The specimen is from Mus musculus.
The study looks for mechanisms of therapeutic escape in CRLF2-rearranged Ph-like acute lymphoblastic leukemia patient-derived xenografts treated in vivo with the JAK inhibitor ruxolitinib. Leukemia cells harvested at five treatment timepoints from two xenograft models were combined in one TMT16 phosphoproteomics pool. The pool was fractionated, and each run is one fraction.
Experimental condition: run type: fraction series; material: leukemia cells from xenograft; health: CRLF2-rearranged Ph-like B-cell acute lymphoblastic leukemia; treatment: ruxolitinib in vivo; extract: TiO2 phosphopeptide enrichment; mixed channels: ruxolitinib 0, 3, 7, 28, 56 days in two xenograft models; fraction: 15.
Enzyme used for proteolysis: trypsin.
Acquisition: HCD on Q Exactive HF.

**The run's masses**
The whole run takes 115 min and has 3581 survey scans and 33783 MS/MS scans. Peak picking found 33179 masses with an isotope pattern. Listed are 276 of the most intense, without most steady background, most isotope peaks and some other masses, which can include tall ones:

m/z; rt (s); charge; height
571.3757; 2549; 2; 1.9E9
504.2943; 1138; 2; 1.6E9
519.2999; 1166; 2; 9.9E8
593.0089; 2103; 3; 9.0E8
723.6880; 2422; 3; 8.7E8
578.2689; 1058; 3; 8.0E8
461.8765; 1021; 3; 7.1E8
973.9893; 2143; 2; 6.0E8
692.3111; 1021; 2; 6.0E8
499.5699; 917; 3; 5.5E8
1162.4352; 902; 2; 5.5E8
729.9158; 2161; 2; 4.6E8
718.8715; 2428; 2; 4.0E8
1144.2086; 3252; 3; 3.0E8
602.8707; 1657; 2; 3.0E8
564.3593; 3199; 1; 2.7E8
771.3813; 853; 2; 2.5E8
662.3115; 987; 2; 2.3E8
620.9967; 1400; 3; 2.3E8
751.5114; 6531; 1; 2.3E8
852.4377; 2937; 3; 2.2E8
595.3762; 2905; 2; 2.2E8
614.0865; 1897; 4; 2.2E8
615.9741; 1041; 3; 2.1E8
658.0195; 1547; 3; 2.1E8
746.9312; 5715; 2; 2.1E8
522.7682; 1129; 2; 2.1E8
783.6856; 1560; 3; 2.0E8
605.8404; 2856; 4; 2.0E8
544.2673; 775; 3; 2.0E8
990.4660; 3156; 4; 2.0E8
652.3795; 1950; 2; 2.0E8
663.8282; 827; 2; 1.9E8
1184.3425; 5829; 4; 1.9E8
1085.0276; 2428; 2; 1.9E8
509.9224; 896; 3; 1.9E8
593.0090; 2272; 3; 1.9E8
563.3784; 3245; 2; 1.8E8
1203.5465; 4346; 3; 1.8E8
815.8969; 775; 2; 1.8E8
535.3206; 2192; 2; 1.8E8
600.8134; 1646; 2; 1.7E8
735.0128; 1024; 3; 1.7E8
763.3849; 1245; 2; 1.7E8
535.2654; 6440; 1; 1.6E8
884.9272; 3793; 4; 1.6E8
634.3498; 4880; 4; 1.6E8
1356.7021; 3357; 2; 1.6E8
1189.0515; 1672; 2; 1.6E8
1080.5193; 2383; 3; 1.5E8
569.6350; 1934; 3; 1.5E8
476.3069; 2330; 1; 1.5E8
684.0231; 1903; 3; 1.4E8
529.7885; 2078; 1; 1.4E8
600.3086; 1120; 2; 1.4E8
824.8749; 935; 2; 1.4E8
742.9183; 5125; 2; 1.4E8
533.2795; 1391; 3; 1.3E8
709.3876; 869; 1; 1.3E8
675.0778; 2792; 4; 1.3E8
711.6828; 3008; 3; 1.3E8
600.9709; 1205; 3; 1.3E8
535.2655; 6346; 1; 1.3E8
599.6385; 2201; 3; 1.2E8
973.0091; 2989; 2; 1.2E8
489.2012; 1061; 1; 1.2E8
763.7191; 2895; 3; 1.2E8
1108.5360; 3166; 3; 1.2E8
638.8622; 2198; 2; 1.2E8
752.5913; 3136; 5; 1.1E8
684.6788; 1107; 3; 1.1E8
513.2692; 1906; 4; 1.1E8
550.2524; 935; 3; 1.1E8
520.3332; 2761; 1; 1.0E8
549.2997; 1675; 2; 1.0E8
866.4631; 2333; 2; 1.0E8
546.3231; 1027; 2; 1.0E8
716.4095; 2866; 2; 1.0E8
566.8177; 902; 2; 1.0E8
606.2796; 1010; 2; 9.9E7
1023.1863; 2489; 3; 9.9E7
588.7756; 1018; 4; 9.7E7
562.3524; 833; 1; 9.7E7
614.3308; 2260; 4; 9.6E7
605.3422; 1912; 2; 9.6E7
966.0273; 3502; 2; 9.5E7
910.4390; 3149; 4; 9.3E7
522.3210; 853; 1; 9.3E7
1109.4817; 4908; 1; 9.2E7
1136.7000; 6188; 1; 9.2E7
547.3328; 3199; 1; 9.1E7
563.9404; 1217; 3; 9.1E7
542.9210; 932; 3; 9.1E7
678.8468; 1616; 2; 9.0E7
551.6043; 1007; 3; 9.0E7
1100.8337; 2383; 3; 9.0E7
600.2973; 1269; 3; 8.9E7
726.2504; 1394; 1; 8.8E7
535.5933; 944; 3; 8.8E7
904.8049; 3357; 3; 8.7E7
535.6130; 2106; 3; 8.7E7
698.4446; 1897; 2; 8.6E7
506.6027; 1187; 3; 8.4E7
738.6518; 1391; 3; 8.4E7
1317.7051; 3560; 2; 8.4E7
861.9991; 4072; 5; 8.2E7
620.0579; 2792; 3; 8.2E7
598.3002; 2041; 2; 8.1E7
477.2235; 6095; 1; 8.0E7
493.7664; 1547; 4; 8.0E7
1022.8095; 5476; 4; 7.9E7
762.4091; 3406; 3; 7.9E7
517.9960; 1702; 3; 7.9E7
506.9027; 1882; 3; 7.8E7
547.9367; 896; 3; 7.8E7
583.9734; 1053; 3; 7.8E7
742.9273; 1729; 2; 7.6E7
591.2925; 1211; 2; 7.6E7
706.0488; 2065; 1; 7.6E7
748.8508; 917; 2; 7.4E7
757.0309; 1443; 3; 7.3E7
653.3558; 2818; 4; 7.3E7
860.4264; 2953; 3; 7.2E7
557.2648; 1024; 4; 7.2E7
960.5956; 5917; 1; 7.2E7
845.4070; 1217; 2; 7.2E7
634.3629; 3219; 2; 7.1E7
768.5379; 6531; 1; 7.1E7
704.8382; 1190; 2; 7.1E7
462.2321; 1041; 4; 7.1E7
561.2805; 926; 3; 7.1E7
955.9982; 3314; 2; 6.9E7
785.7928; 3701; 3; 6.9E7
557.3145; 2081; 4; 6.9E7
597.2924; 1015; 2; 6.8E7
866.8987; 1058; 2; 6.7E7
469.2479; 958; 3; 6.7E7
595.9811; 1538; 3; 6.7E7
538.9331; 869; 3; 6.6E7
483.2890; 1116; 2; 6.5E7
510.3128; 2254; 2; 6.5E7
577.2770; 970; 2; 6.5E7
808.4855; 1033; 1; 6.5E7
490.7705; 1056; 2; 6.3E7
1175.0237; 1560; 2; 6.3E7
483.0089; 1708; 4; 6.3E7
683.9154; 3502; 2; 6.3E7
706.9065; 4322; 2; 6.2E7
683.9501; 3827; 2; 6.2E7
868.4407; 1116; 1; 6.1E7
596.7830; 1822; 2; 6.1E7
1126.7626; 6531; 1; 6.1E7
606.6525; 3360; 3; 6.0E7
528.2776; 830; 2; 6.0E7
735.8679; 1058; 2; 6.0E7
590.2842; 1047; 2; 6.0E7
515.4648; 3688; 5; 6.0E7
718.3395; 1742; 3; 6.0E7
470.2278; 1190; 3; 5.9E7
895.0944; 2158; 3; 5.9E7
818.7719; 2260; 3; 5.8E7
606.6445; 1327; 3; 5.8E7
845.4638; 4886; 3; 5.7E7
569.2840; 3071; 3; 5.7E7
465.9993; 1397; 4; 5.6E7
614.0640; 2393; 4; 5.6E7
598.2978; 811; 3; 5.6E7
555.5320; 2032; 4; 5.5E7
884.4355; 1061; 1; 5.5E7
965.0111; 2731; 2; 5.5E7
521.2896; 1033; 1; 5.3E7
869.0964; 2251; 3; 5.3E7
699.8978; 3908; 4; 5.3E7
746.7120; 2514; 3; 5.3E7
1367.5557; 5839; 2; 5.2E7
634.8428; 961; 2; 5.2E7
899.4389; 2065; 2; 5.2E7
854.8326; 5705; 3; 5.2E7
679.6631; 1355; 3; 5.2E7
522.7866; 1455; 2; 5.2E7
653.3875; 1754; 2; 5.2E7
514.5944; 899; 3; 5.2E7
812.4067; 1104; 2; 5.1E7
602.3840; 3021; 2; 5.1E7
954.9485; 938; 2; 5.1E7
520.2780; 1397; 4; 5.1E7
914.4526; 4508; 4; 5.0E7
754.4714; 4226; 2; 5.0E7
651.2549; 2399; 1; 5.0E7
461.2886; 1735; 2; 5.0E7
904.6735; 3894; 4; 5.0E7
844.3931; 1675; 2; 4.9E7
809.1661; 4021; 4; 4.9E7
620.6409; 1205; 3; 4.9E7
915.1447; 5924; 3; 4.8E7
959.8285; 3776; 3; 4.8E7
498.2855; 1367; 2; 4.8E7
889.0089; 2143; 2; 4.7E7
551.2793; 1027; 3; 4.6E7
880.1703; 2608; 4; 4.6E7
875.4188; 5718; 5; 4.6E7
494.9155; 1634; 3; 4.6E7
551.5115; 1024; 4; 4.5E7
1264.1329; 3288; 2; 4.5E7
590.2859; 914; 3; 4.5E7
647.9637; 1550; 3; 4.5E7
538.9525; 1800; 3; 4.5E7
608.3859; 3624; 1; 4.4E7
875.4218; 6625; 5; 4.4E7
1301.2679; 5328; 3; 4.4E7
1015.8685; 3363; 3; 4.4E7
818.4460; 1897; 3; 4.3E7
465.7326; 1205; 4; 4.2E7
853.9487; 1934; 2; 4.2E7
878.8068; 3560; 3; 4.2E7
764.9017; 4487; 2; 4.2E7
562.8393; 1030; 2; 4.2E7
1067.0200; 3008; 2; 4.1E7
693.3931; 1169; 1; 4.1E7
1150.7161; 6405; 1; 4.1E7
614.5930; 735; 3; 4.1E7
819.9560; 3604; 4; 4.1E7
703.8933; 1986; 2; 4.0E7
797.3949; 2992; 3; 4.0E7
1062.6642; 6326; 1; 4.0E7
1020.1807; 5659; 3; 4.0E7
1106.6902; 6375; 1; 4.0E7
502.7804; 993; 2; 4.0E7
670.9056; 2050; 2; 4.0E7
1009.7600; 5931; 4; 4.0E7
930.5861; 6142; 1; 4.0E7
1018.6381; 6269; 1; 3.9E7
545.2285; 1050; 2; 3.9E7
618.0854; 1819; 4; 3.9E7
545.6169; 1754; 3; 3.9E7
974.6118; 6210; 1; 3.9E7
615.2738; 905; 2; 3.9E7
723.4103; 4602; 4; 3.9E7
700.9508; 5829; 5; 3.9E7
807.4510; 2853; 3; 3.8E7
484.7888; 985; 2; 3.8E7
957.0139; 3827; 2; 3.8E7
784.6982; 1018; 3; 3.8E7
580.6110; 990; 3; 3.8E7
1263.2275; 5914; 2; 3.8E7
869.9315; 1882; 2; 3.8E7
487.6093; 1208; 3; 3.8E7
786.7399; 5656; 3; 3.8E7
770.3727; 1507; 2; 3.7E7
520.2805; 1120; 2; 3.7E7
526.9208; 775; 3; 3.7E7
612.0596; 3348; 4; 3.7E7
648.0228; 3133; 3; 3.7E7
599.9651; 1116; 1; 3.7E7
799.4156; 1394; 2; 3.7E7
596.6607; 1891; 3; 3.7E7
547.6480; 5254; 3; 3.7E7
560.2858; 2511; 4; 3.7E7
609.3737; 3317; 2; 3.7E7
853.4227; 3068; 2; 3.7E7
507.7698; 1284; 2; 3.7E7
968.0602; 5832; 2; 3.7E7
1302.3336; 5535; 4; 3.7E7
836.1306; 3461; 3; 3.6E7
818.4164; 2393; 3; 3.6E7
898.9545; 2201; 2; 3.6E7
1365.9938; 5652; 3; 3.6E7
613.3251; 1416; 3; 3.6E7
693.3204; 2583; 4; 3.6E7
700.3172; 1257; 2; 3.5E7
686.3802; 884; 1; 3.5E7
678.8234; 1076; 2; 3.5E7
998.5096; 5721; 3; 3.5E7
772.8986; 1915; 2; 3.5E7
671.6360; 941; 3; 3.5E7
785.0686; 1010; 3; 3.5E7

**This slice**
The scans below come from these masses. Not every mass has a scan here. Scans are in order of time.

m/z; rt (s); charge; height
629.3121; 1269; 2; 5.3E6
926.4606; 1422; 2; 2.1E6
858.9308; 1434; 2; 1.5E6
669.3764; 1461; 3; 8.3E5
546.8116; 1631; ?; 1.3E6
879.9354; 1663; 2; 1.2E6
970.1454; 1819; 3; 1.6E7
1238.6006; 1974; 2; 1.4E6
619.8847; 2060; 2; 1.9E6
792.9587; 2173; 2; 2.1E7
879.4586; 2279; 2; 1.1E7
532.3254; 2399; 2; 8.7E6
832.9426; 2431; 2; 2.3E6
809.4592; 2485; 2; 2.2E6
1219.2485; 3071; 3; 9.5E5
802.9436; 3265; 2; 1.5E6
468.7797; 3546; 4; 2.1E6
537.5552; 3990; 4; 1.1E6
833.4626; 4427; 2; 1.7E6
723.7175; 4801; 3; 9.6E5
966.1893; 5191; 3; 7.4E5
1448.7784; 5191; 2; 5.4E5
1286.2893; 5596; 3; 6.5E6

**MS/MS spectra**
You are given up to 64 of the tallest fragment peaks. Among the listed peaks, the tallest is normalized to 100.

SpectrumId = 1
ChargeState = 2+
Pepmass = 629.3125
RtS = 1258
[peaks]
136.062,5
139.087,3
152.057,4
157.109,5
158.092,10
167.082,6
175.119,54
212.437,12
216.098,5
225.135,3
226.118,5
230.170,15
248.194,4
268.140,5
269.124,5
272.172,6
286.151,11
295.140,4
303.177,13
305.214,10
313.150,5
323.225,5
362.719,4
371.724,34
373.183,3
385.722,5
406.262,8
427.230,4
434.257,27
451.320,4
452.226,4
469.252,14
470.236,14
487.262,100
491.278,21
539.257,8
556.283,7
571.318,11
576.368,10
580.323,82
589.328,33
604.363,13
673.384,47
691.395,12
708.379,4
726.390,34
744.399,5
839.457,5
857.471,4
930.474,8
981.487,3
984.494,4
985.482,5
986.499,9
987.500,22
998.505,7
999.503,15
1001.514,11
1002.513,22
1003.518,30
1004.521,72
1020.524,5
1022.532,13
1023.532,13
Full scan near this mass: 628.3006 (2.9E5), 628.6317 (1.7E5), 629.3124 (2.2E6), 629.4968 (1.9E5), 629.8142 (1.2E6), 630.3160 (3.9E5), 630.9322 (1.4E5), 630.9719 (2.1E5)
Peak annotations:
mz,ion
175.12,y1
303.18,y2
487.26,y4
434.26,b1
491.28,b2
604.36,b3
157.11,y1-H2O
158.09,y1-NH3
286.15,y2-NH3
373.18,y3-NH3
469.25,y4-H2O
470.24,y4-NH3
556.28,y5-H3PO4
726.39,y7-H3PO4
673.38,b4-H3PO4
857.47,b6-H3PO4
406.26,a1
576.37,a3
580.32,prec-H3PO4++
216.10,SQ internal
295.14,PSQ-H2O internal
313.15,PSQ internal
305.21,cleaved tag
Call: [TMTpro]-EGLS[Phospho]PSQR - very strong

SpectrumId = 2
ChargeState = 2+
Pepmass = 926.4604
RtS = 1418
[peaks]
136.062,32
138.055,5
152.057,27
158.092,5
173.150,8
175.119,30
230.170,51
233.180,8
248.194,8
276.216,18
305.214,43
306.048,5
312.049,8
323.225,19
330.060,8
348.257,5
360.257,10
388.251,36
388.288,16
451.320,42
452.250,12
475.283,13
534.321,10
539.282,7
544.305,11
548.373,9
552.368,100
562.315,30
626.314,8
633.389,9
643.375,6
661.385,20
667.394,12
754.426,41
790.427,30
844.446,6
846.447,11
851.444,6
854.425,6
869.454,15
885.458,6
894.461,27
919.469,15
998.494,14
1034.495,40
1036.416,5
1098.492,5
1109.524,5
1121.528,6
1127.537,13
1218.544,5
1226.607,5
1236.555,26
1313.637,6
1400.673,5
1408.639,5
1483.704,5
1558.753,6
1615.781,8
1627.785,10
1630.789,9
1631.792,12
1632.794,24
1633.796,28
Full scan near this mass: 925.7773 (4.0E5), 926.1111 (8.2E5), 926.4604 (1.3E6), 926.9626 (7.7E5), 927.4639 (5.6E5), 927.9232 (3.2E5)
Peak annotations:
mz,ion
451.32,y1
552.37,y2
667.39,y3
754.43,y4
869.45,y5
998.49,y6
1127.54,y7
1226.61,y8
1313.64,y9
1400.67,y10
452.25,b1
539.28,b2
626.31,b3
854.43,b5
1098.49,b7
851.44,y5-H2O
1109.52,y7-H2O
475.28,b2-CH4SO
562.32,b3-CH4SO
661.39,b4-CH4SO
790.43,b5-CH4SO
919.47,b6-CH4SO
1034.50,b7-CH4SO
1121.53,b8-CH4SO
1236.56,b9-CH4SO
894.46,prec-CH4SO++
305.21,cleaved tag
Call: [TMTpro]-M[Oxidation]SSVEEDSDTK[TMTpro] - very strong

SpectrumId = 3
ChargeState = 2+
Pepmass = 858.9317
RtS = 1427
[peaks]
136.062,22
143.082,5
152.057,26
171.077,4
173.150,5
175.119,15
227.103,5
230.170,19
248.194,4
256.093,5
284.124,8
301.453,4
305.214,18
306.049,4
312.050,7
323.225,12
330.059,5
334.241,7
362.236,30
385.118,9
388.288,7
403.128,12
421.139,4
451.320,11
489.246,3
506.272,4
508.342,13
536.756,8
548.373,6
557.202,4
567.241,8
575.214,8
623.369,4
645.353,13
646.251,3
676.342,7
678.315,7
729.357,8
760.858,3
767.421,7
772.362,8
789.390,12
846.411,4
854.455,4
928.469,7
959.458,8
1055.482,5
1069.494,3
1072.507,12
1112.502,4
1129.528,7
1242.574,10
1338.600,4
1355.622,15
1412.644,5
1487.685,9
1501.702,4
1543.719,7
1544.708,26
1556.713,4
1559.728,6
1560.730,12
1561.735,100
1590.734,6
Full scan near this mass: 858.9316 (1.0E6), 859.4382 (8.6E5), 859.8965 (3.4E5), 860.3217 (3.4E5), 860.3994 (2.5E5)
Peak annotations:
mz,ion
175.12,y1
506.27,y4
676.34,y6
789.39,y7
846.41,y8
959.46,y9
1072.51,y10
536.76,y10++
1129.53,y11
1242.57,y12
1355.62,y13
678.32,y13++
362.24,b1
645.35,b4
928.47,b7
489.25,y4-NH3
772.36,y7-NH3
1055.48,y10-NH3
1112.50,y11-NH3
1338.60,y13-NH3
334.24,a1
284.12,P[Oxidation]P[Oxidation]G internal
567.24,P[Oxidation]P[Oxidation]GP[Oxidation]P[Oxidation]G internal
305.21,cleaved tag
Call: [TMTpro]-GP[Oxidation]P[Oxidation]GP[Oxidation]P[Oxidation]GP[Oxidation]P[Oxidation]GPSFR - moderate

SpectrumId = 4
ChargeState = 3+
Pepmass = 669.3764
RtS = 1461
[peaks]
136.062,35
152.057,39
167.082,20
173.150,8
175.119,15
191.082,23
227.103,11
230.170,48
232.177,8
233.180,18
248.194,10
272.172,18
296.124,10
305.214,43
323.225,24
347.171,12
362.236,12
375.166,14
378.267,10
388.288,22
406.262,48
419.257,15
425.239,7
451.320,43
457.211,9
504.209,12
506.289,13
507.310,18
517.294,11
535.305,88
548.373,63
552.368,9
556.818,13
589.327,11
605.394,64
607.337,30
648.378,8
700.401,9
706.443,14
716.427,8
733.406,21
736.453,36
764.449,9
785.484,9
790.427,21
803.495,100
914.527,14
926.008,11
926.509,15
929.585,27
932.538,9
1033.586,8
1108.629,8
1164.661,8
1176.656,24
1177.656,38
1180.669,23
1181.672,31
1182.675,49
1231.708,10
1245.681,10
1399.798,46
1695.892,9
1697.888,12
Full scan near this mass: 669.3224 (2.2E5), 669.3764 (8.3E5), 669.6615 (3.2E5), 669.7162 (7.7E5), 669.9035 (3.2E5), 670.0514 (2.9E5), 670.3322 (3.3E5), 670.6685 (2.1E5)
Peak annotations:
mz,ion
175.12,y1
272.17,y2
929.59,y5
1231.71,y9
1399.80,y11
700.40,y11++
419.26,b1
506.29,b2
607.34,b3
589.33,b3-H2O
305.21,cleaved tag
Call: [TMTpro]-NSTPASGSAPQK[TMTpro]PR - moderate

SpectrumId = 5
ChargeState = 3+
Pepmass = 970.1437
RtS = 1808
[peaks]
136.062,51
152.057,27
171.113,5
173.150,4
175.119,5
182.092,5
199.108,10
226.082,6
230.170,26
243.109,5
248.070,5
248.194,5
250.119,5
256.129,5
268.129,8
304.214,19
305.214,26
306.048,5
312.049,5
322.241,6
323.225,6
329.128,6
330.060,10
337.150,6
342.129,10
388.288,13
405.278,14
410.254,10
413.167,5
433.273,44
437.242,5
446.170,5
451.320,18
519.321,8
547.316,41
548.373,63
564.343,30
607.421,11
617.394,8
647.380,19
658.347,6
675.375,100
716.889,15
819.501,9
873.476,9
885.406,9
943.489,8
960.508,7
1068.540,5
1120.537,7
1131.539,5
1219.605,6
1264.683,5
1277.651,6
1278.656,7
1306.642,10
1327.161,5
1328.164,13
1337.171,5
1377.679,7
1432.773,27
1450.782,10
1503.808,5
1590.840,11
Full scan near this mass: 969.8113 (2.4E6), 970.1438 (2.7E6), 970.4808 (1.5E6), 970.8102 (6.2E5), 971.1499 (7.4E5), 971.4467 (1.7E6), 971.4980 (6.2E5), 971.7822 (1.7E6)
Peak annotations:
mz,ion
451.32,y1
548.37,y2
433.27,b1
547.32,b2
675.38,b3
873.48,b5
960.51,b6
1120.54,b7
1219.61,b8
1306.64,b9
1377.68,b10
617.39,y3-H3PO4
1264.68,y9-H3PO4
1432.77,y11-H3PO4
716.89,y11-H3PO4++
1503.81,y12-H3PO4
1590.84,y13-H3PO4
658.35,b3-NH3
943.49,b6-NH3
1131.54,b19-H3PO4++
405.28,a1
519.32,a2
647.38,a3
171.11,PT-CO internal
199.11,PT internal
243.11,NQ internal
248.07,SC[Carbamidomethyl] internal
256.13,SAP internal
446.17,PTSC[Carbamidomethyl] internal
305.21,cleaved tag
Call: [TMTpro]-QNQPTSC[Carbamidomethyl]VSAPASSETSRS[Phospho]PK[TMTpro] isolated at M+1 - moderate / [TMTpro]-QNQPTSC[Carbamidomethyl]VSAPASSETS[Phospho]RSPK[TMTpro] isolated at M+1 - very weak
The site of the modification is ambiguous.

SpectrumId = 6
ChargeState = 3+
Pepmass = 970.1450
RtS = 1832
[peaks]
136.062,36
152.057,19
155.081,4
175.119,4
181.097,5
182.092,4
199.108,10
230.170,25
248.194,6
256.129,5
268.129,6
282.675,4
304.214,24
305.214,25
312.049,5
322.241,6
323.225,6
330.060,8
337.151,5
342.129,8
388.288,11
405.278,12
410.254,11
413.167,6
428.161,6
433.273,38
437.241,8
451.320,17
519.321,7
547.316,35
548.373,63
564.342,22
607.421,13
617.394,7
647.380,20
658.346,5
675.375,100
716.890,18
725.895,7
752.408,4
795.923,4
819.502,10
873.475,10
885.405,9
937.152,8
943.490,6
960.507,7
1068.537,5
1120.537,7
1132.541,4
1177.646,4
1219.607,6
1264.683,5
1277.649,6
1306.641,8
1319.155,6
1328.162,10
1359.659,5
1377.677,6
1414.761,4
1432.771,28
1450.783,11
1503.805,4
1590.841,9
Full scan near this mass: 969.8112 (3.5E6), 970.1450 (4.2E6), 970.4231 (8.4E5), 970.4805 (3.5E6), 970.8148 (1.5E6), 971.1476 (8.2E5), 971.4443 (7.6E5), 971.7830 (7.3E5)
Peak annotations:
mz,ion
451.32,y1
548.37,y2
433.27,b1
547.32,b2
675.38,b3
873.48,b5
960.51,b6
1120.54,b7
1219.61,b8
1306.64,b9
1377.68,b10
617.39,y3-H3PO4
1177.65,y8-H3PO4
1264.68,y9-H3PO4
1432.77,y11-H3PO4
716.89,y11-H3PO4++
1503.81,y12-H3PO4
752.41,y12-H3PO4++
1590.84,y13-H3PO4
795.92,y13-H3PO4++
658.35,b3-NH3
1359.66,b10-H2O
405.28,a1
519.32,a2
647.38,a3
937.15,prec-H3PO4+++
181.10,PT-H2O internal
199.11,PT internal
256.13,SAP internal
305.21,cleaved tag
Call: [TMTpro]-QNQPTSC[Carbamidomethyl]VSAPASSETSRS[Phospho]PK[TMTpro] isolated at M+1 - moderate / [TMTpro]-QNQPTSC[Carbamidomethyl]VSAPASSETS[Phospho]RSPK[TMTpro] isolated at M+1 - very weak
The site of the modification is ambiguous.

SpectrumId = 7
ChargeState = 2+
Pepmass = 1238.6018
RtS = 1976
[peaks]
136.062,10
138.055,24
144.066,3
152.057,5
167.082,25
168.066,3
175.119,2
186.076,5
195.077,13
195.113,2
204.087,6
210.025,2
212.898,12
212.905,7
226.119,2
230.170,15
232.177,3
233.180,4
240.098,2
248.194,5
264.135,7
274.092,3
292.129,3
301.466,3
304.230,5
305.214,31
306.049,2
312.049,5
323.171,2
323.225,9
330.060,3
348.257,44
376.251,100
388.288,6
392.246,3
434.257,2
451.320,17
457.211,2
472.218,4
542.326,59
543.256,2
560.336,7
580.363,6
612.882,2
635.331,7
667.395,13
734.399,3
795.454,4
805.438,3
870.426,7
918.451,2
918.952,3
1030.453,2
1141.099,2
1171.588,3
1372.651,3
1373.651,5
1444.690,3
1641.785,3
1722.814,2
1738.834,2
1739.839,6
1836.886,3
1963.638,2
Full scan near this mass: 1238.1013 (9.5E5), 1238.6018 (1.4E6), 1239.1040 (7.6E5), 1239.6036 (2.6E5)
Peak annotations:
mz,ion
451.32,y1
580.36,y2
667.40,y3
795.45,y4
1372.65,y10
376.25,b1
560.34,b3
542.33,b3-H2O
1373.65,b11-H2O
348.26,a1
195.11,PP internal
305.21,cleaved tag
Call: [TMTpro]-APSPPPT[Phospho]ASNSSN[Deamidated]SQSEK[TMTpro] isolated at M+1 - weak / [TMTpro]-APSPPPT[Phospho]ASN[Deamidated]SSNSQSEK[TMTpro] isolated at M+1 - very weak

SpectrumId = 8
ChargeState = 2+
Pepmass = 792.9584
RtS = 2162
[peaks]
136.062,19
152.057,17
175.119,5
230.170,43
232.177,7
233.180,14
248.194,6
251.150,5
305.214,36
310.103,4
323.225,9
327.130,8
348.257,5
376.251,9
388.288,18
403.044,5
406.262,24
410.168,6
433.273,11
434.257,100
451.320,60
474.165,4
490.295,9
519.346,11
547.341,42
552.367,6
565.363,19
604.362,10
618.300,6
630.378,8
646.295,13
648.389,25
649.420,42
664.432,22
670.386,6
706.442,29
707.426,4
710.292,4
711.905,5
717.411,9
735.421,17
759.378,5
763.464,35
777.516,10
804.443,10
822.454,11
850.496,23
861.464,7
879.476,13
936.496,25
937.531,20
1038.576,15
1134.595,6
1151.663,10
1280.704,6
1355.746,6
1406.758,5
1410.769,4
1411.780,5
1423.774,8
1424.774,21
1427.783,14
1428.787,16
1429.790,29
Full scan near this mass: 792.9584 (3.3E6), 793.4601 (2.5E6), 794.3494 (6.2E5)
Peak annotations:
mz,ion
451.32,y1
552.37,y2
649.42,y3
706.44,y4
763.46,y5
850.50,y6
937.53,y7
1038.58,y8
1151.66,y9
434.26,b1
547.34,b2
648.39,b3
735.42,b4
822.45,b5
879.48,b6
936.50,b7
1134.60,b9
630.38,b3-H2O
717.41,b4-H2O
804.44,b5-H2O
861.46,b6-H2O
406.26,a1
519.35,a2
707.43,a4
305.21,cleaved tag
Call: [TMTpro]-ELTSSGGPTK[TMTpro] - very strong

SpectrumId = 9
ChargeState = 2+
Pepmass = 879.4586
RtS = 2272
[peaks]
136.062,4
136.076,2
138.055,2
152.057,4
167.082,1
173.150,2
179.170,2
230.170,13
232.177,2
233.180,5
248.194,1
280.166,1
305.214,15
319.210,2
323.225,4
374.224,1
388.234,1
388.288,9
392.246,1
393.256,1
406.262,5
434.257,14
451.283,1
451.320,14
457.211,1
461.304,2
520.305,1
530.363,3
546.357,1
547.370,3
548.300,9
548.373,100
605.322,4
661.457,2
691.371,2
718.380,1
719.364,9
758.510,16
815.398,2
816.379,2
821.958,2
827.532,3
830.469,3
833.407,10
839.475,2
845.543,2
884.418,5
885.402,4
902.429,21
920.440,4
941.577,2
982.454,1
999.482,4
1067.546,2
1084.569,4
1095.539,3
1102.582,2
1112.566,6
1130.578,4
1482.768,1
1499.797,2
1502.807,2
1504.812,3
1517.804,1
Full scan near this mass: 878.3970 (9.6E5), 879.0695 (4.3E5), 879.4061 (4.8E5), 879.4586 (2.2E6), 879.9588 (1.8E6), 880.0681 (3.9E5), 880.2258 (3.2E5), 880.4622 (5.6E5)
Peak annotations:
mz,ion
451.32,y1
548.37,y2
661.46,y3
758.51,y4
434.26,b1
548.30,b2
605.32,b3
719.36,b4
833.41,b5
530.36,y2-H2O
827.53,y5-H3PO4
941.58,y6-H3PO4
815.40,b5-H2O
816.38,b5-NH3
902.43,b6-H3PO4
999.48,b7-H3PO4
1112.57,b8-H3PO4
406.26,a1
520.31,a2
691.37,a4
830.47,prec-H3PO4++
305.21,cleaved tag
Call: [TMTpro]-ENGNNS[Phospho]PLPK[TMTpro] - very strong

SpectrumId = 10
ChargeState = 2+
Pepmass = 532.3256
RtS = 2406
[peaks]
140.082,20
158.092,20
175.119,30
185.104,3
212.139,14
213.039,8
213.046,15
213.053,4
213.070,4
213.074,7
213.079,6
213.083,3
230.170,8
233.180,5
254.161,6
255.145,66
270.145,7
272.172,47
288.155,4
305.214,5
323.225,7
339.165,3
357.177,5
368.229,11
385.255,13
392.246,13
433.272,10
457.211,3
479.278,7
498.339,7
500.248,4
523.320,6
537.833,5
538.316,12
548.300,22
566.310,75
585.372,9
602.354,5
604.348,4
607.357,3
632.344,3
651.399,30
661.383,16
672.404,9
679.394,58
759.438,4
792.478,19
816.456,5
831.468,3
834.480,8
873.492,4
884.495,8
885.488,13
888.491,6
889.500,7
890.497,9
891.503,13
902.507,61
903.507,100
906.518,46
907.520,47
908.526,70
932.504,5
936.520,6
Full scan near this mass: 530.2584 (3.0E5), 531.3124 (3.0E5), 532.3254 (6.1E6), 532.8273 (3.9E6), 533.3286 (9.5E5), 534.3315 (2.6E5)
Peak annotations:
mz,ion
175.12,y1
272.17,y2
385.26,y3
498.34,y4
585.37,y5
672.40,y6
392.25,b1
479.28,b2
566.31,b3
679.39,b4
792.48,b5
158.09,y1-NH3
254.16,y2-H2O
255.15,y2-NH3
368.23,y3-NH3
548.30,b3-H2O
661.38,b4-H2O
538.32,a3
651.40,a4
523.32,prec-H2O++
270.15,SSL-H2O internal
288.16,SSL internal
305.21,cleaved tag
Call: [TMTpro]-SSSLLPR - weak / [TMTpro]-SSSLPLR - very weak
Two adjacent residues could be the other way round.

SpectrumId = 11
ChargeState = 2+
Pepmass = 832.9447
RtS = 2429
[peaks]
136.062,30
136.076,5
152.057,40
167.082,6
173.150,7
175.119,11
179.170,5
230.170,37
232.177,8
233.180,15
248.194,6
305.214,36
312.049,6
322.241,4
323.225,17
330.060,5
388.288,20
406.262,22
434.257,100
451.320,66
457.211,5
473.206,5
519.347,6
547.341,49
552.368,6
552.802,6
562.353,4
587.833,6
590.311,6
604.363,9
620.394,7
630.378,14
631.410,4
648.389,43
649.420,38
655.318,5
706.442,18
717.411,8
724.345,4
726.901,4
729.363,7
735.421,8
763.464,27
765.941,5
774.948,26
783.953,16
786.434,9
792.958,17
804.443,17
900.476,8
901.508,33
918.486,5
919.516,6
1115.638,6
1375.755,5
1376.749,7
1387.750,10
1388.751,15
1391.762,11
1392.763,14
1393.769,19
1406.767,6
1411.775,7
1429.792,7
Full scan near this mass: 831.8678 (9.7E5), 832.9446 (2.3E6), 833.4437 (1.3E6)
Compared with scan 8, the neutral mass is about 79.97 Da heavier. The peaks in common include that scan's b2, b3, b4, y1, y2, y3, y4 and y5.
Peak annotations:
mz,ion
451.32,y1
552.37,y2
649.42,y3
706.44,y4
763.46,y5
434.26,b1
547.34,b2
648.39,b3
735.42,b4
631.41,y3-H2O
919.52,y7-H3PO4
630.38,b3-H2O
717.41,b4-H2O
804.44,b5-H3PO4
918.49,b7-H3PO4
406.26,a1
519.35,a2
620.39,a3
783.95,prec-H3PO4++
305.21,cleaved tag
Call: [TMTpro]-ELTSS[Phospho]GGPTK[TMTpro] - strong

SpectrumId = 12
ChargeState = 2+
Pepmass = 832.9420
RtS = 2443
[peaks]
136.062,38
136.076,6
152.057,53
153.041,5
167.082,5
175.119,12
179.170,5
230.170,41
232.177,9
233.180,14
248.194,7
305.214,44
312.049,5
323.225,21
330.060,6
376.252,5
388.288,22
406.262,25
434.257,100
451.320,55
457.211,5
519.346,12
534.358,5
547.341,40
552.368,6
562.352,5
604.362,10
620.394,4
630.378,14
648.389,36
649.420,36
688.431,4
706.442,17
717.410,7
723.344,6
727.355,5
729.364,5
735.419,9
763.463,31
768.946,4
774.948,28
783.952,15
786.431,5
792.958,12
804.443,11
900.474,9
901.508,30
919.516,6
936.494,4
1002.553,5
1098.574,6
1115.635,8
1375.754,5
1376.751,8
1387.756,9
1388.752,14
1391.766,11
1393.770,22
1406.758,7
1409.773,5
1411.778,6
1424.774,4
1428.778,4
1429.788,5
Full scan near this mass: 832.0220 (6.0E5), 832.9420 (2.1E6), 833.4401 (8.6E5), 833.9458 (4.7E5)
The same precursor as scan 11 and at about the same time. Recurring here: that scan's b2, b3, b4, y1, y2, y3, y4 and y5.
Peak annotations:
mz,ion
451.32,y1
552.37,y2
649.42,y3
706.44,y4
763.46,y5
434.26,b1
547.34,b2
648.39,b3
735.42,b4
534.36,y2-H2O
688.43,y4-H2O
919.52,y7-H3PO4
630.38,b3-H2O
717.41,b4-H2O
804.44,b5-H3PO4
406.26,a1
519.35,a2
620.39,a3
783.95,prec-H3PO4++
305.21,cleaved tag
Call: [TMTpro]-ELTSS[Phospho]GGPTK[TMTpro] - strong

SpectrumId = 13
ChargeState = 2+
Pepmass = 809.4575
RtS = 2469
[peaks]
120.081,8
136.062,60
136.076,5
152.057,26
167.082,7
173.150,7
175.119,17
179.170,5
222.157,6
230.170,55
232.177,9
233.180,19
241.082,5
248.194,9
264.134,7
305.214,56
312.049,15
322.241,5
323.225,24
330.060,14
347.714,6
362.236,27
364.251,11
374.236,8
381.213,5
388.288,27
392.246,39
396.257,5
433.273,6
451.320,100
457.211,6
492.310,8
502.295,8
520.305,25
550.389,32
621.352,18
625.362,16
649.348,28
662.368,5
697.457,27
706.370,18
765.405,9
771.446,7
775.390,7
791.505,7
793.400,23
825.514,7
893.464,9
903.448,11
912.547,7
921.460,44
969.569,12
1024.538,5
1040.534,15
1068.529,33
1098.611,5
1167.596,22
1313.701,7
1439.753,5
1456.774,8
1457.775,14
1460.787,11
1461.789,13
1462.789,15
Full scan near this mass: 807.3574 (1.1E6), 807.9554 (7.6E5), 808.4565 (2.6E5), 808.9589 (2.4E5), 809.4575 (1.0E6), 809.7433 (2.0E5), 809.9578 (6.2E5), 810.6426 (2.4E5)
Peak annotations:
mz,ion
451.32,y1
550.39,y2
697.46,y3
825.51,y4
912.55,y5
969.57,y6
1098.61,y7
392.25,b1
520.31,b2
649.35,b3
706.37,b4
793.40,b5
921.46,b6
1068.53,b7
1167.60,b8
502.30,b2-H2O
775.39,b5-H2O
903.45,b6-H2O
364.25,a1
492.31,a2
621.35,a3
765.41,a5
893.46,a6
1040.53,a7
120.08,imm F
305.21,cleaved tag
Call: [TMTpro]-SQEGSQFVK[TMTpro] - very strong

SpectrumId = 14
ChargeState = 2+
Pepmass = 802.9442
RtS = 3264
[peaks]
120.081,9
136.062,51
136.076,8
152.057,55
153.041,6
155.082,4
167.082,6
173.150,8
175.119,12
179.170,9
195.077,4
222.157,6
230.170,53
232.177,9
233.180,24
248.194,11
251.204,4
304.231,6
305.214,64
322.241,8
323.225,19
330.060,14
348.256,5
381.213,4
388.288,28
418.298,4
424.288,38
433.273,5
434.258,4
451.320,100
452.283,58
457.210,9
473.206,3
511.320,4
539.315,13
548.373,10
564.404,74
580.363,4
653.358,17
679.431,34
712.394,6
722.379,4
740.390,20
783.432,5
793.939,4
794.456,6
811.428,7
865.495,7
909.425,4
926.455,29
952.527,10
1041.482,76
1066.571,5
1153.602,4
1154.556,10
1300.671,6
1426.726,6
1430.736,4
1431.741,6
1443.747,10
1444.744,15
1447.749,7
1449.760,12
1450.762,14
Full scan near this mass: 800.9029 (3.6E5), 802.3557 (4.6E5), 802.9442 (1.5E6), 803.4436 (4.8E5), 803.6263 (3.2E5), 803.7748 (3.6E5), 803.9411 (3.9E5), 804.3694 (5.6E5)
Peak annotations:
mz,ion
451.32,y1
564.40,y2
679.43,y3
794.46,y4
865.50,y5
952.53,y6
1066.57,y7
1153.60,y8
452.28,b1
539.32,b2
653.36,b3
740.39,b4
811.43,b5
926.46,b6
1041.48,b7
1154.56,b8
722.38,b4-H2O
909.43,b6-NH3
424.29,a1
511.32,a2
712.39,a4
783.43,a5
793.94,prec-H2O++
120.08,imm F
305.21,cleaved tag
Call: [TMTpro]-FSNSADDIK[TMTpro] - very strong

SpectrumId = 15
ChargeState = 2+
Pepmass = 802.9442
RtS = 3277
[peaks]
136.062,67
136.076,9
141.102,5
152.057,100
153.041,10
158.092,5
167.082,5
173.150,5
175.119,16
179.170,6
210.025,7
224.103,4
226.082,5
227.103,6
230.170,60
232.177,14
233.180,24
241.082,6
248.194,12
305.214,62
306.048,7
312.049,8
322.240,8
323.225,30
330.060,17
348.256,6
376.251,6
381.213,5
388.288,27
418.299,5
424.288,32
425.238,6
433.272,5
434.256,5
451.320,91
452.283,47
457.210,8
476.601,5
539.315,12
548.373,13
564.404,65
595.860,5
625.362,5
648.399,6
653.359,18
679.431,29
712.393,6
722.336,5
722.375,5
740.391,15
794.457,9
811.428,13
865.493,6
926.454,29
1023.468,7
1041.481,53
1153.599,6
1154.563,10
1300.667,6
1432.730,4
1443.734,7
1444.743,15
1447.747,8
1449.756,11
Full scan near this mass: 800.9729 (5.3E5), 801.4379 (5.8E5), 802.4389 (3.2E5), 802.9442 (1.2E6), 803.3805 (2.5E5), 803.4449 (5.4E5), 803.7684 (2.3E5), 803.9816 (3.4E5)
Same precursor as scan 14 and at about the same time. Shared peaks include scan 14's b7, b8, y1, y2, y3, y4, y5 and y8.
Peak annotations:
mz,ion
451.32,y1
564.40,y2
679.43,y3
794.46,y4
865.49,y5
1153.60,y8
452.28,b1
539.32,b2
653.36,b3
740.39,b4
811.43,b5
926.45,b6
1041.48,b7
1154.56,b8
722.38,b4-H2O
1023.47,b7-H2O
424.29,a1
625.36,a3
712.39,a4
305.21,cleaved tag
Call: [TMTpro]-FSNSADDIK[TMTpro] - very strong

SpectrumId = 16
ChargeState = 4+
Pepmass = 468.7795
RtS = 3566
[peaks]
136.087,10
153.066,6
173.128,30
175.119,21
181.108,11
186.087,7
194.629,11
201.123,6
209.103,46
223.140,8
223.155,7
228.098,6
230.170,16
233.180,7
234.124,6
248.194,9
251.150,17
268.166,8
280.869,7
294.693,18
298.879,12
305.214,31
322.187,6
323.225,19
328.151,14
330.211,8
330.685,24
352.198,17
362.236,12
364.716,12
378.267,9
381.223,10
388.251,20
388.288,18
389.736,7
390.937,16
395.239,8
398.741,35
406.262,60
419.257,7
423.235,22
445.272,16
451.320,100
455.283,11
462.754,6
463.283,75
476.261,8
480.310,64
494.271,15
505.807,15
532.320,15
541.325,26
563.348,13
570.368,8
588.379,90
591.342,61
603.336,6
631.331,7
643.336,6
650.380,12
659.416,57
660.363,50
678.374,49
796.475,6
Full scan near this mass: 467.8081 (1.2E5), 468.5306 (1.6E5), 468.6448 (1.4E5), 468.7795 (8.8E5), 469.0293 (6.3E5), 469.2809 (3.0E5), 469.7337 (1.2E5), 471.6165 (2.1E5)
Peak annotations:
mz,ion
451.32,y1
588.38,y2
294.69,y2++
659.42,y3
330.21,y3++
796.48,y4
398.74,y4++
455.28,y5++
505.81,y6++
541.33,y7++
406.26,b1
463.28,b2
591.34,b3
678.37,b4
570.37,y2-H2O
532.32,y7-H2O++
445.27,b2-H2O
660.36,b4-H2O
378.27,a1
563.35,a3
650.38,a4
173.13,SL-CO internal
181.11,HA-CO internal
186.09,GQ internal
201.12,SL internal
209.10,HA internal
223.16,LH-CO internal
251.15,LH internal
322.19,LHA internal
352.20,TLH internal
423.24,ATLH internal
305.21,cleaved tag
Call: [TMTpro]-TGQSLATLHAHK[TMTpro] - very strong

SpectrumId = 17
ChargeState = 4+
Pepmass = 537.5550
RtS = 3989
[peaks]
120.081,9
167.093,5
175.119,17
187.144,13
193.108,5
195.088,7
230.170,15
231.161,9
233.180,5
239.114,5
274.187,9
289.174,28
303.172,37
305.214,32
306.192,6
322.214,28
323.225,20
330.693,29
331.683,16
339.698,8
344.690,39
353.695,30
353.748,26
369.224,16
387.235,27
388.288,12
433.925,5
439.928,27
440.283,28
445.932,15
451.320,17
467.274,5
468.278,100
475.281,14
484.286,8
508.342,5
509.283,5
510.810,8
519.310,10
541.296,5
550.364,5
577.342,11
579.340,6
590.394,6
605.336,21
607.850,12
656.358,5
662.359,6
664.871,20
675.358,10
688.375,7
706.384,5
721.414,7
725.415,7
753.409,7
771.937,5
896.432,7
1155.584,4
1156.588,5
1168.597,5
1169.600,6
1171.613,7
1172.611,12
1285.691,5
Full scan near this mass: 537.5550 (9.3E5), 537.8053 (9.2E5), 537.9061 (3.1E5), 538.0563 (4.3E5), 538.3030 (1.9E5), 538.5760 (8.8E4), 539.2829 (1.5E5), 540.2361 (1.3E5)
Peak annotations:
mz,ion
451.32,y1
353.75,y3++
510.81,y6++
579.34,y7++
607.85,y8++
664.87,y9++
721.41,y10++
771.94,y11++
468.28,b1
605.34,b2
303.17,b2++
706.38,b3
353.70,b3++
590.39,y2-NH3
656.36,y9-NH3++
688.38,b3-H2O
344.69,b3-H2O++
440.28,a1
577.34,a2
167.09,GH-CO internal
195.09,GH internal
239.11,HT internal
305.21,cleaved tag
Call: [TMTpro]-YHTINGHNAEVRK[TMTpro] - very strong

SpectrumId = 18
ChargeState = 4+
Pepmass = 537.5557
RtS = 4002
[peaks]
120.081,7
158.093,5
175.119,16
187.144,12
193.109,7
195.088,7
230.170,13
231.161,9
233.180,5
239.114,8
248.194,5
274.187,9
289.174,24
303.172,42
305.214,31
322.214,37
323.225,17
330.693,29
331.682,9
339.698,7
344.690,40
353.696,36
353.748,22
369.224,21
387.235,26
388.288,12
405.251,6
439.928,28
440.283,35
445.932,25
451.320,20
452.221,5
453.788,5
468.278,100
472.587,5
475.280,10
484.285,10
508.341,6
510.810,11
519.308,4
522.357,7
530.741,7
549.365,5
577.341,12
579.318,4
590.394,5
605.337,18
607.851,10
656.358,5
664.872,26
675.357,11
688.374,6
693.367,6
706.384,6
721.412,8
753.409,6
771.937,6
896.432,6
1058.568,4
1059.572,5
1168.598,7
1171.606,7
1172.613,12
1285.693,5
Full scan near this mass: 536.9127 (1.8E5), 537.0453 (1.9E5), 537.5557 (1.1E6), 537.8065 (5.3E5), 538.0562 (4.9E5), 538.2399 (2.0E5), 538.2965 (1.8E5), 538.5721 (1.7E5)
Same precursor as scan 17 and at about the same time. The peaks in common include that scan's b3++, y1, y3++, y6++, y8++, y9++, y10++ and y11++.
Peak annotations:
mz,ion
451.32,y1
353.75,y3++
453.79,y5++
510.81,y6++
607.85,y8++
664.87,y9++
721.41,y10++
771.94,y11++
468.28,b1
605.34,b2
303.17,b2++
706.38,b3
353.70,b3++
590.39,y2-NH3
656.36,y9-NH3++
688.37,b3-H2O
344.69,b3-H2O++
440.28,a1
577.34,a2
195.09,GH internal
239.11,HT internal
305.21,cleaved tag
Call: [TMTpro]-YHTINGHNAEVRK[TMTpro] - very strong

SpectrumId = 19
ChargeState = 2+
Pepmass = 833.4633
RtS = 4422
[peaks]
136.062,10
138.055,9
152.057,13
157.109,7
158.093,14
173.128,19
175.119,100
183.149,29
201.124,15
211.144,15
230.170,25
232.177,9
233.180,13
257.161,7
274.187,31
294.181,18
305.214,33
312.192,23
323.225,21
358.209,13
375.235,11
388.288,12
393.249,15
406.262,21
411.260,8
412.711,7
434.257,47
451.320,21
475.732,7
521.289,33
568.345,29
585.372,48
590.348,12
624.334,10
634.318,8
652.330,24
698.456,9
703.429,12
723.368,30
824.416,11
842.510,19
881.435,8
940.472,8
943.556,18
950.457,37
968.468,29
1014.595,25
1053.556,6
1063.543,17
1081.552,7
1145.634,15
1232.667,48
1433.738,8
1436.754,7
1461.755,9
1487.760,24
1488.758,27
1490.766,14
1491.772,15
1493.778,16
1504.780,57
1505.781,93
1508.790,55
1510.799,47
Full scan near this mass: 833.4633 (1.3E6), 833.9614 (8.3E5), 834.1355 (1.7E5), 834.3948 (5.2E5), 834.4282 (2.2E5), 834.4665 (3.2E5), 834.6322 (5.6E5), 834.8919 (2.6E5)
Peak annotations:
mz,ion
175.12,y1
274.19,y2
375.24,y3
585.37,y5
698.46,y6
393.25,y7++
842.51,y8
943.56,y9
1014.60,y10
1145.63,y11
1232.67,y12
434.26,b1
521.29,b2
652.33,b3
723.37,b4
824.42,b5
881.44,b6
968.47,b7
1081.55,b8
157.11,y1-H2O
158.09,y1-NH3
257.16,y2-NH3
358.21,y3-NH3
568.35,y5-NH3
634.32,b3-H2O
950.46,b7-H2O
1063.54,b8-H2O
406.26,a1
624.33,a3
940.47,a7
1053.56,a8
173.13,SI-CO internal
183.15,IP-CO internal
201.12,SI internal
211.14,IP internal
294.18,PIT-H2O internal
312.19,PIT internal
411.26,SIPI internal
305.21,cleaved tag
Call: [TMTpro]-ESMATGSIPITVR - very strong

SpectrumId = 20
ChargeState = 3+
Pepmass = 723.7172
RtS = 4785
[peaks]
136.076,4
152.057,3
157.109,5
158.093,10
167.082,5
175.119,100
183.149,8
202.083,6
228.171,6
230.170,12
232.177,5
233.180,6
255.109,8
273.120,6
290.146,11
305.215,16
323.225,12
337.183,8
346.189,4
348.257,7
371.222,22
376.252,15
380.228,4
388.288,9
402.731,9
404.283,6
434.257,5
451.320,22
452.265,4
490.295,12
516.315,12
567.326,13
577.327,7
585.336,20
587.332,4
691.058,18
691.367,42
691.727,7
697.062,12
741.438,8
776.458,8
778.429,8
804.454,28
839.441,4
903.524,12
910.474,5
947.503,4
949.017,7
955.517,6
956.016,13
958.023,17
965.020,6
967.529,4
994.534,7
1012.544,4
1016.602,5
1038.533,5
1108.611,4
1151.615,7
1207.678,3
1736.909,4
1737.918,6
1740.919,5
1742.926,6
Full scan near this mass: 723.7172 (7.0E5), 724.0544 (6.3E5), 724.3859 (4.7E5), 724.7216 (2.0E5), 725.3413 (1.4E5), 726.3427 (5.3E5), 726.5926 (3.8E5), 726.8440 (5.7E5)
Peak annotations:
mz,ion
175.12,y1
290.15,y2
516.32,y4
376.25,b1
490.30,b2
577.33,b3
691.37,b4
804.45,b5
903.52,b6
1016.60,b7
157.11,y1-H2O
158.09,y1-NH3
273.12,y2-NH3
585.34,y5-H3PO4
741.44,y6-H3PO4
371.22,y6-H3PO4++
778.43,b12-H3PO4++
348.26,a1
776.46,a5
691.06,prec-H3PO4+++
202.08,NS internal
305.22,cleaved tag
Call: [TMTpro]-ANSNLVLQADRS[Phospho]LIDR - very strong

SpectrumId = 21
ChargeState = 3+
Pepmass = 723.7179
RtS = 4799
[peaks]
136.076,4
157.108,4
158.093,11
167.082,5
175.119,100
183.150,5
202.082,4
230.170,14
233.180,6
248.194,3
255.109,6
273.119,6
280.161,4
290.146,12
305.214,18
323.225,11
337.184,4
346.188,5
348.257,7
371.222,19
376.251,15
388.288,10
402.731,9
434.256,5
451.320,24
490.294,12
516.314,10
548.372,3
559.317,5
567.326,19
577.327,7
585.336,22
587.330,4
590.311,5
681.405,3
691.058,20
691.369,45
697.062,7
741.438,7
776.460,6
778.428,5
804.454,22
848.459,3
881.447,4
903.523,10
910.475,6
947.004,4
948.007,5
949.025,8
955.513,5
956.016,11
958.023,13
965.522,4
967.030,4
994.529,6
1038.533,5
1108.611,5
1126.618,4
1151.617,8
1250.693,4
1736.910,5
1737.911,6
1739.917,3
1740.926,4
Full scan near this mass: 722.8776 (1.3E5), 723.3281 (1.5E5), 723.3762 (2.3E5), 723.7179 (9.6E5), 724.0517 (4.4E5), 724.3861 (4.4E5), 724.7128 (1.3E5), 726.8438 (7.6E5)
The same precursor as scan 20 and at about the same time. Shared peaks include scan 20's b2, b3, b4, b5, b6, y1, y2 and y4.
Peak annotations:
mz,ion
175.12,y1
290.15,y2
516.31,y4
376.25,b1
490.29,b2
577.33,b3
691.37,b4
804.45,b5
903.52,b6
157.11,y1-H2O
158.09,y1-NH3
273.12,y2-NH3
585.34,y5-H3PO4
741.44,y6-H3PO4
371.22,y6-H3PO4++
848.46,y15-H3PO4++
559.32,b3-H2O
778.43,b12-H3PO4++
949.03,b15-H3PO4++
348.26,a1
776.46,a5
691.06,prec-H3PO4+++
202.08,NS internal
305.21,cleaved tag
Call: [TMTpro]-ANSNLVLQADRS[Phospho]LIDR - very strong

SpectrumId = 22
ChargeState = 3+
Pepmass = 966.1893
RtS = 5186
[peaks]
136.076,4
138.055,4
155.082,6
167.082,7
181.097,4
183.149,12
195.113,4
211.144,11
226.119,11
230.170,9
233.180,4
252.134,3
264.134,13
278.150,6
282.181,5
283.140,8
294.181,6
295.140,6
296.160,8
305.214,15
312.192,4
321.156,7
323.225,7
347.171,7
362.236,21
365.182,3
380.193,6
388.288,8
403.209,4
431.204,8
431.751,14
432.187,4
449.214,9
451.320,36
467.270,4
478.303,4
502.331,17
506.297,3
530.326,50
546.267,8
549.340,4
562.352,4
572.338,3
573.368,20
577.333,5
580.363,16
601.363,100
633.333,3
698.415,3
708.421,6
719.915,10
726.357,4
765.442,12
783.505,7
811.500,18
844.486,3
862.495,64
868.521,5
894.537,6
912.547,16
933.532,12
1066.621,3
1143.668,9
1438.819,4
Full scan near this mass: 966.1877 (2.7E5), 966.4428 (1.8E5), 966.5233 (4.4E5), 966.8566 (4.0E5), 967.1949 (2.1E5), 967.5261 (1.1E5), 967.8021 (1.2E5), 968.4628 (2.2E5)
Peak annotations:
mz,ion
451.32,y1
580.36,y2
708.42,y3
765.44,y4
862.50,y5
431.75,y5++
933.53,y6
467.27,y6++
1143.67,y8
572.34,y8++
1438.82,y11
719.92,y11++
362.24,b1
530.33,b3
601.36,b4
698.42,b5
811.50,b6
912.55,b7
1066.62,b9
562.35,y2-H2O
844.49,y5-H2O
894.54,b7-H2O
502.33,a3
573.37,a4
783.51,a6
155.08,PG internal
183.15,PL-CO internal
195.11,PP internal
211.14,PL internal
226.12,PQ internal
252.13,PGP internal
278.15,PPT-H2O internal
282.18,APL internal
283.14,GPQ internal
294.18,PLT-H2O internal
296.16,PPT internal
312.19,PLT internal
380.19,PGPQ internal
506.30,PPTPL internal
577.33,PPTPLA internal
305.21,cleaved tag
Call: [TMTpro]-GPAAPLTPGPQS[Phospho]PPTPLAPGQEK[TMTpro] - very strong

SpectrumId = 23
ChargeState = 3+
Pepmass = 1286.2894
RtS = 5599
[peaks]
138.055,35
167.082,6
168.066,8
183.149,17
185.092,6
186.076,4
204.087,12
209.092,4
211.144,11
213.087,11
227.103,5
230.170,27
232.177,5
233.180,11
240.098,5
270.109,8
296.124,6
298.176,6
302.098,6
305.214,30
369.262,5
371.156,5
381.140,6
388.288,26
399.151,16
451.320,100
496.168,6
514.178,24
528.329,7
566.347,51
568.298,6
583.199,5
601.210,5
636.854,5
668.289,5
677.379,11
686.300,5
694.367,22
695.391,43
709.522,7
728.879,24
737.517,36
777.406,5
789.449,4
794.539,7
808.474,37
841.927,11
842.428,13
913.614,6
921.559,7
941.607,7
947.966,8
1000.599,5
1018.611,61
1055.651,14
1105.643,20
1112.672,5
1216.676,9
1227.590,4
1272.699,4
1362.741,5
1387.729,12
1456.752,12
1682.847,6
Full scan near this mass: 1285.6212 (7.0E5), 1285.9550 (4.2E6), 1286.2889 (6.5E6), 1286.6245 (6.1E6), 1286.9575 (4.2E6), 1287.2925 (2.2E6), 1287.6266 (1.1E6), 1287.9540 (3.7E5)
Peak annotations:
mz,ion
451.32,y1
566.35,y2
695.39,y3
808.47,y4
921.56,y5
1018.61,y6
1105.64,y7
1362.74,y9
737.52,b1
369.26,b1++
794.54,b2
941.61,b3
1055.65,b4
528.33,b4++
1112.67,b5
1272.70,b6
636.85,b6++
1387.73,b7
694.37,b7++
677.38,y3-H2O
1000.60,y6-H2O
1216.68,y8-NH3
1456.75,b8-H3PO4
728.88,b8-H3PO4++
777.41,b9-H3PO4++
1682.85,b10-H3PO4
841.93,b10-H3PO4++
947.97,b12-H3PO4++
709.52,a1
913.61,a3
167.08,SP-H2O internal
183.15,PL-CO internal
185.09,SP internal
209.09,PE-H2O internal
211.14,PL internal
213.09,PD internal
227.10,PE internal
270.11,PDG internal
298.18,SPL internal
302.10,DGE internal
399.15,EPDG internal
514.18,PDGED internal
568.30,PLLED internal
601.21,PDGEDS internal
305.21,cleaved tag
842.43,b10-H3PO4++ 13C
Call: [TMTpro]-K[TMTpro]GFNGC[Carbamidomethyl]DS[Phospho]PEPDGEDSLEQSPLLEDK[TMTpro] isolated at M+1 - very strong

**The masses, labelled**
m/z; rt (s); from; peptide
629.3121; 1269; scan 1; [TMTpro]-EGLS[Phospho]PSQR
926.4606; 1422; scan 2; [TMTpro]-M[Oxidation]SSVEEDSDTK[TMTpro]
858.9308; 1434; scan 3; [TMTpro]-GP[Oxidation]P[Oxidation]GP[Oxidation]P[Oxidation]GP[Oxidation]P[Oxidation]GPSFR (uncertain)
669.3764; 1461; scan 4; [TMTpro]-NSTPASGSAPQK[TMTpro]PR (uncertain)
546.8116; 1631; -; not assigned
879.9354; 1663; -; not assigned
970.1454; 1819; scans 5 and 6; [TMTpro]-QNQPTSC[Carbamidomethyl]VSAPASSETSRS[Phospho]PK[TMTpro] isolated at M+1 (site uncertain)
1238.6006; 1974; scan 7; [TMTpro]-APSPPPT[Phospho]ASNSSN[Deamidated]SQSEK[TMTpro] isolated at M+1 (uncertain)
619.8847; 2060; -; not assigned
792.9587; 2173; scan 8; [TMTpro]-ELTSSGGPTK[TMTpro]
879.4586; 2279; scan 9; [TMTpro]-ENGNNS[Phospho]PLPK[TMTpro]
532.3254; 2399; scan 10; [TMTpro]-SSSLLPR (uncertain)
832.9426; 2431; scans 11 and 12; [TMTpro]-ELTSS[Phospho]GGPTK[TMTpro]
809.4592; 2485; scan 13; [TMTpro]-SQEGSQFVK[TMTpro]
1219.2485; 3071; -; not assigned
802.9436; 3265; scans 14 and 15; [TMTpro]-FSNSADDIK[TMTpro]
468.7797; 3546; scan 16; [TMTpro]-TGQSLATLHAHK[TMTpro]
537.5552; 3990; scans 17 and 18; [TMTpro]-YHTINGHNAEVRK[TMTpro]
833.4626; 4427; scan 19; [TMTpro]-ESMATGSIPITVR
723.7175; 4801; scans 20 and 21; [TMTpro]-ANSNLVLQADRS[Phospho]LIDR
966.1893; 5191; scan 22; [TMTpro]-GPAAPLTPGPQS[Phospho]PPTPLAPGQEK[TMTpro]
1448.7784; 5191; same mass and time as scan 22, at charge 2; [TMTpro]-GPAAPLTPGPQS[Phospho]PPTPLAPGQEK[TMTpro]
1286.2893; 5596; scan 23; [TMTpro]-K[TMTpro]GFNGC[Carbamidomethyl]DS[Phospho]PEPDGEDSLEQSPLLEDK[TMTpro] isolated at M+1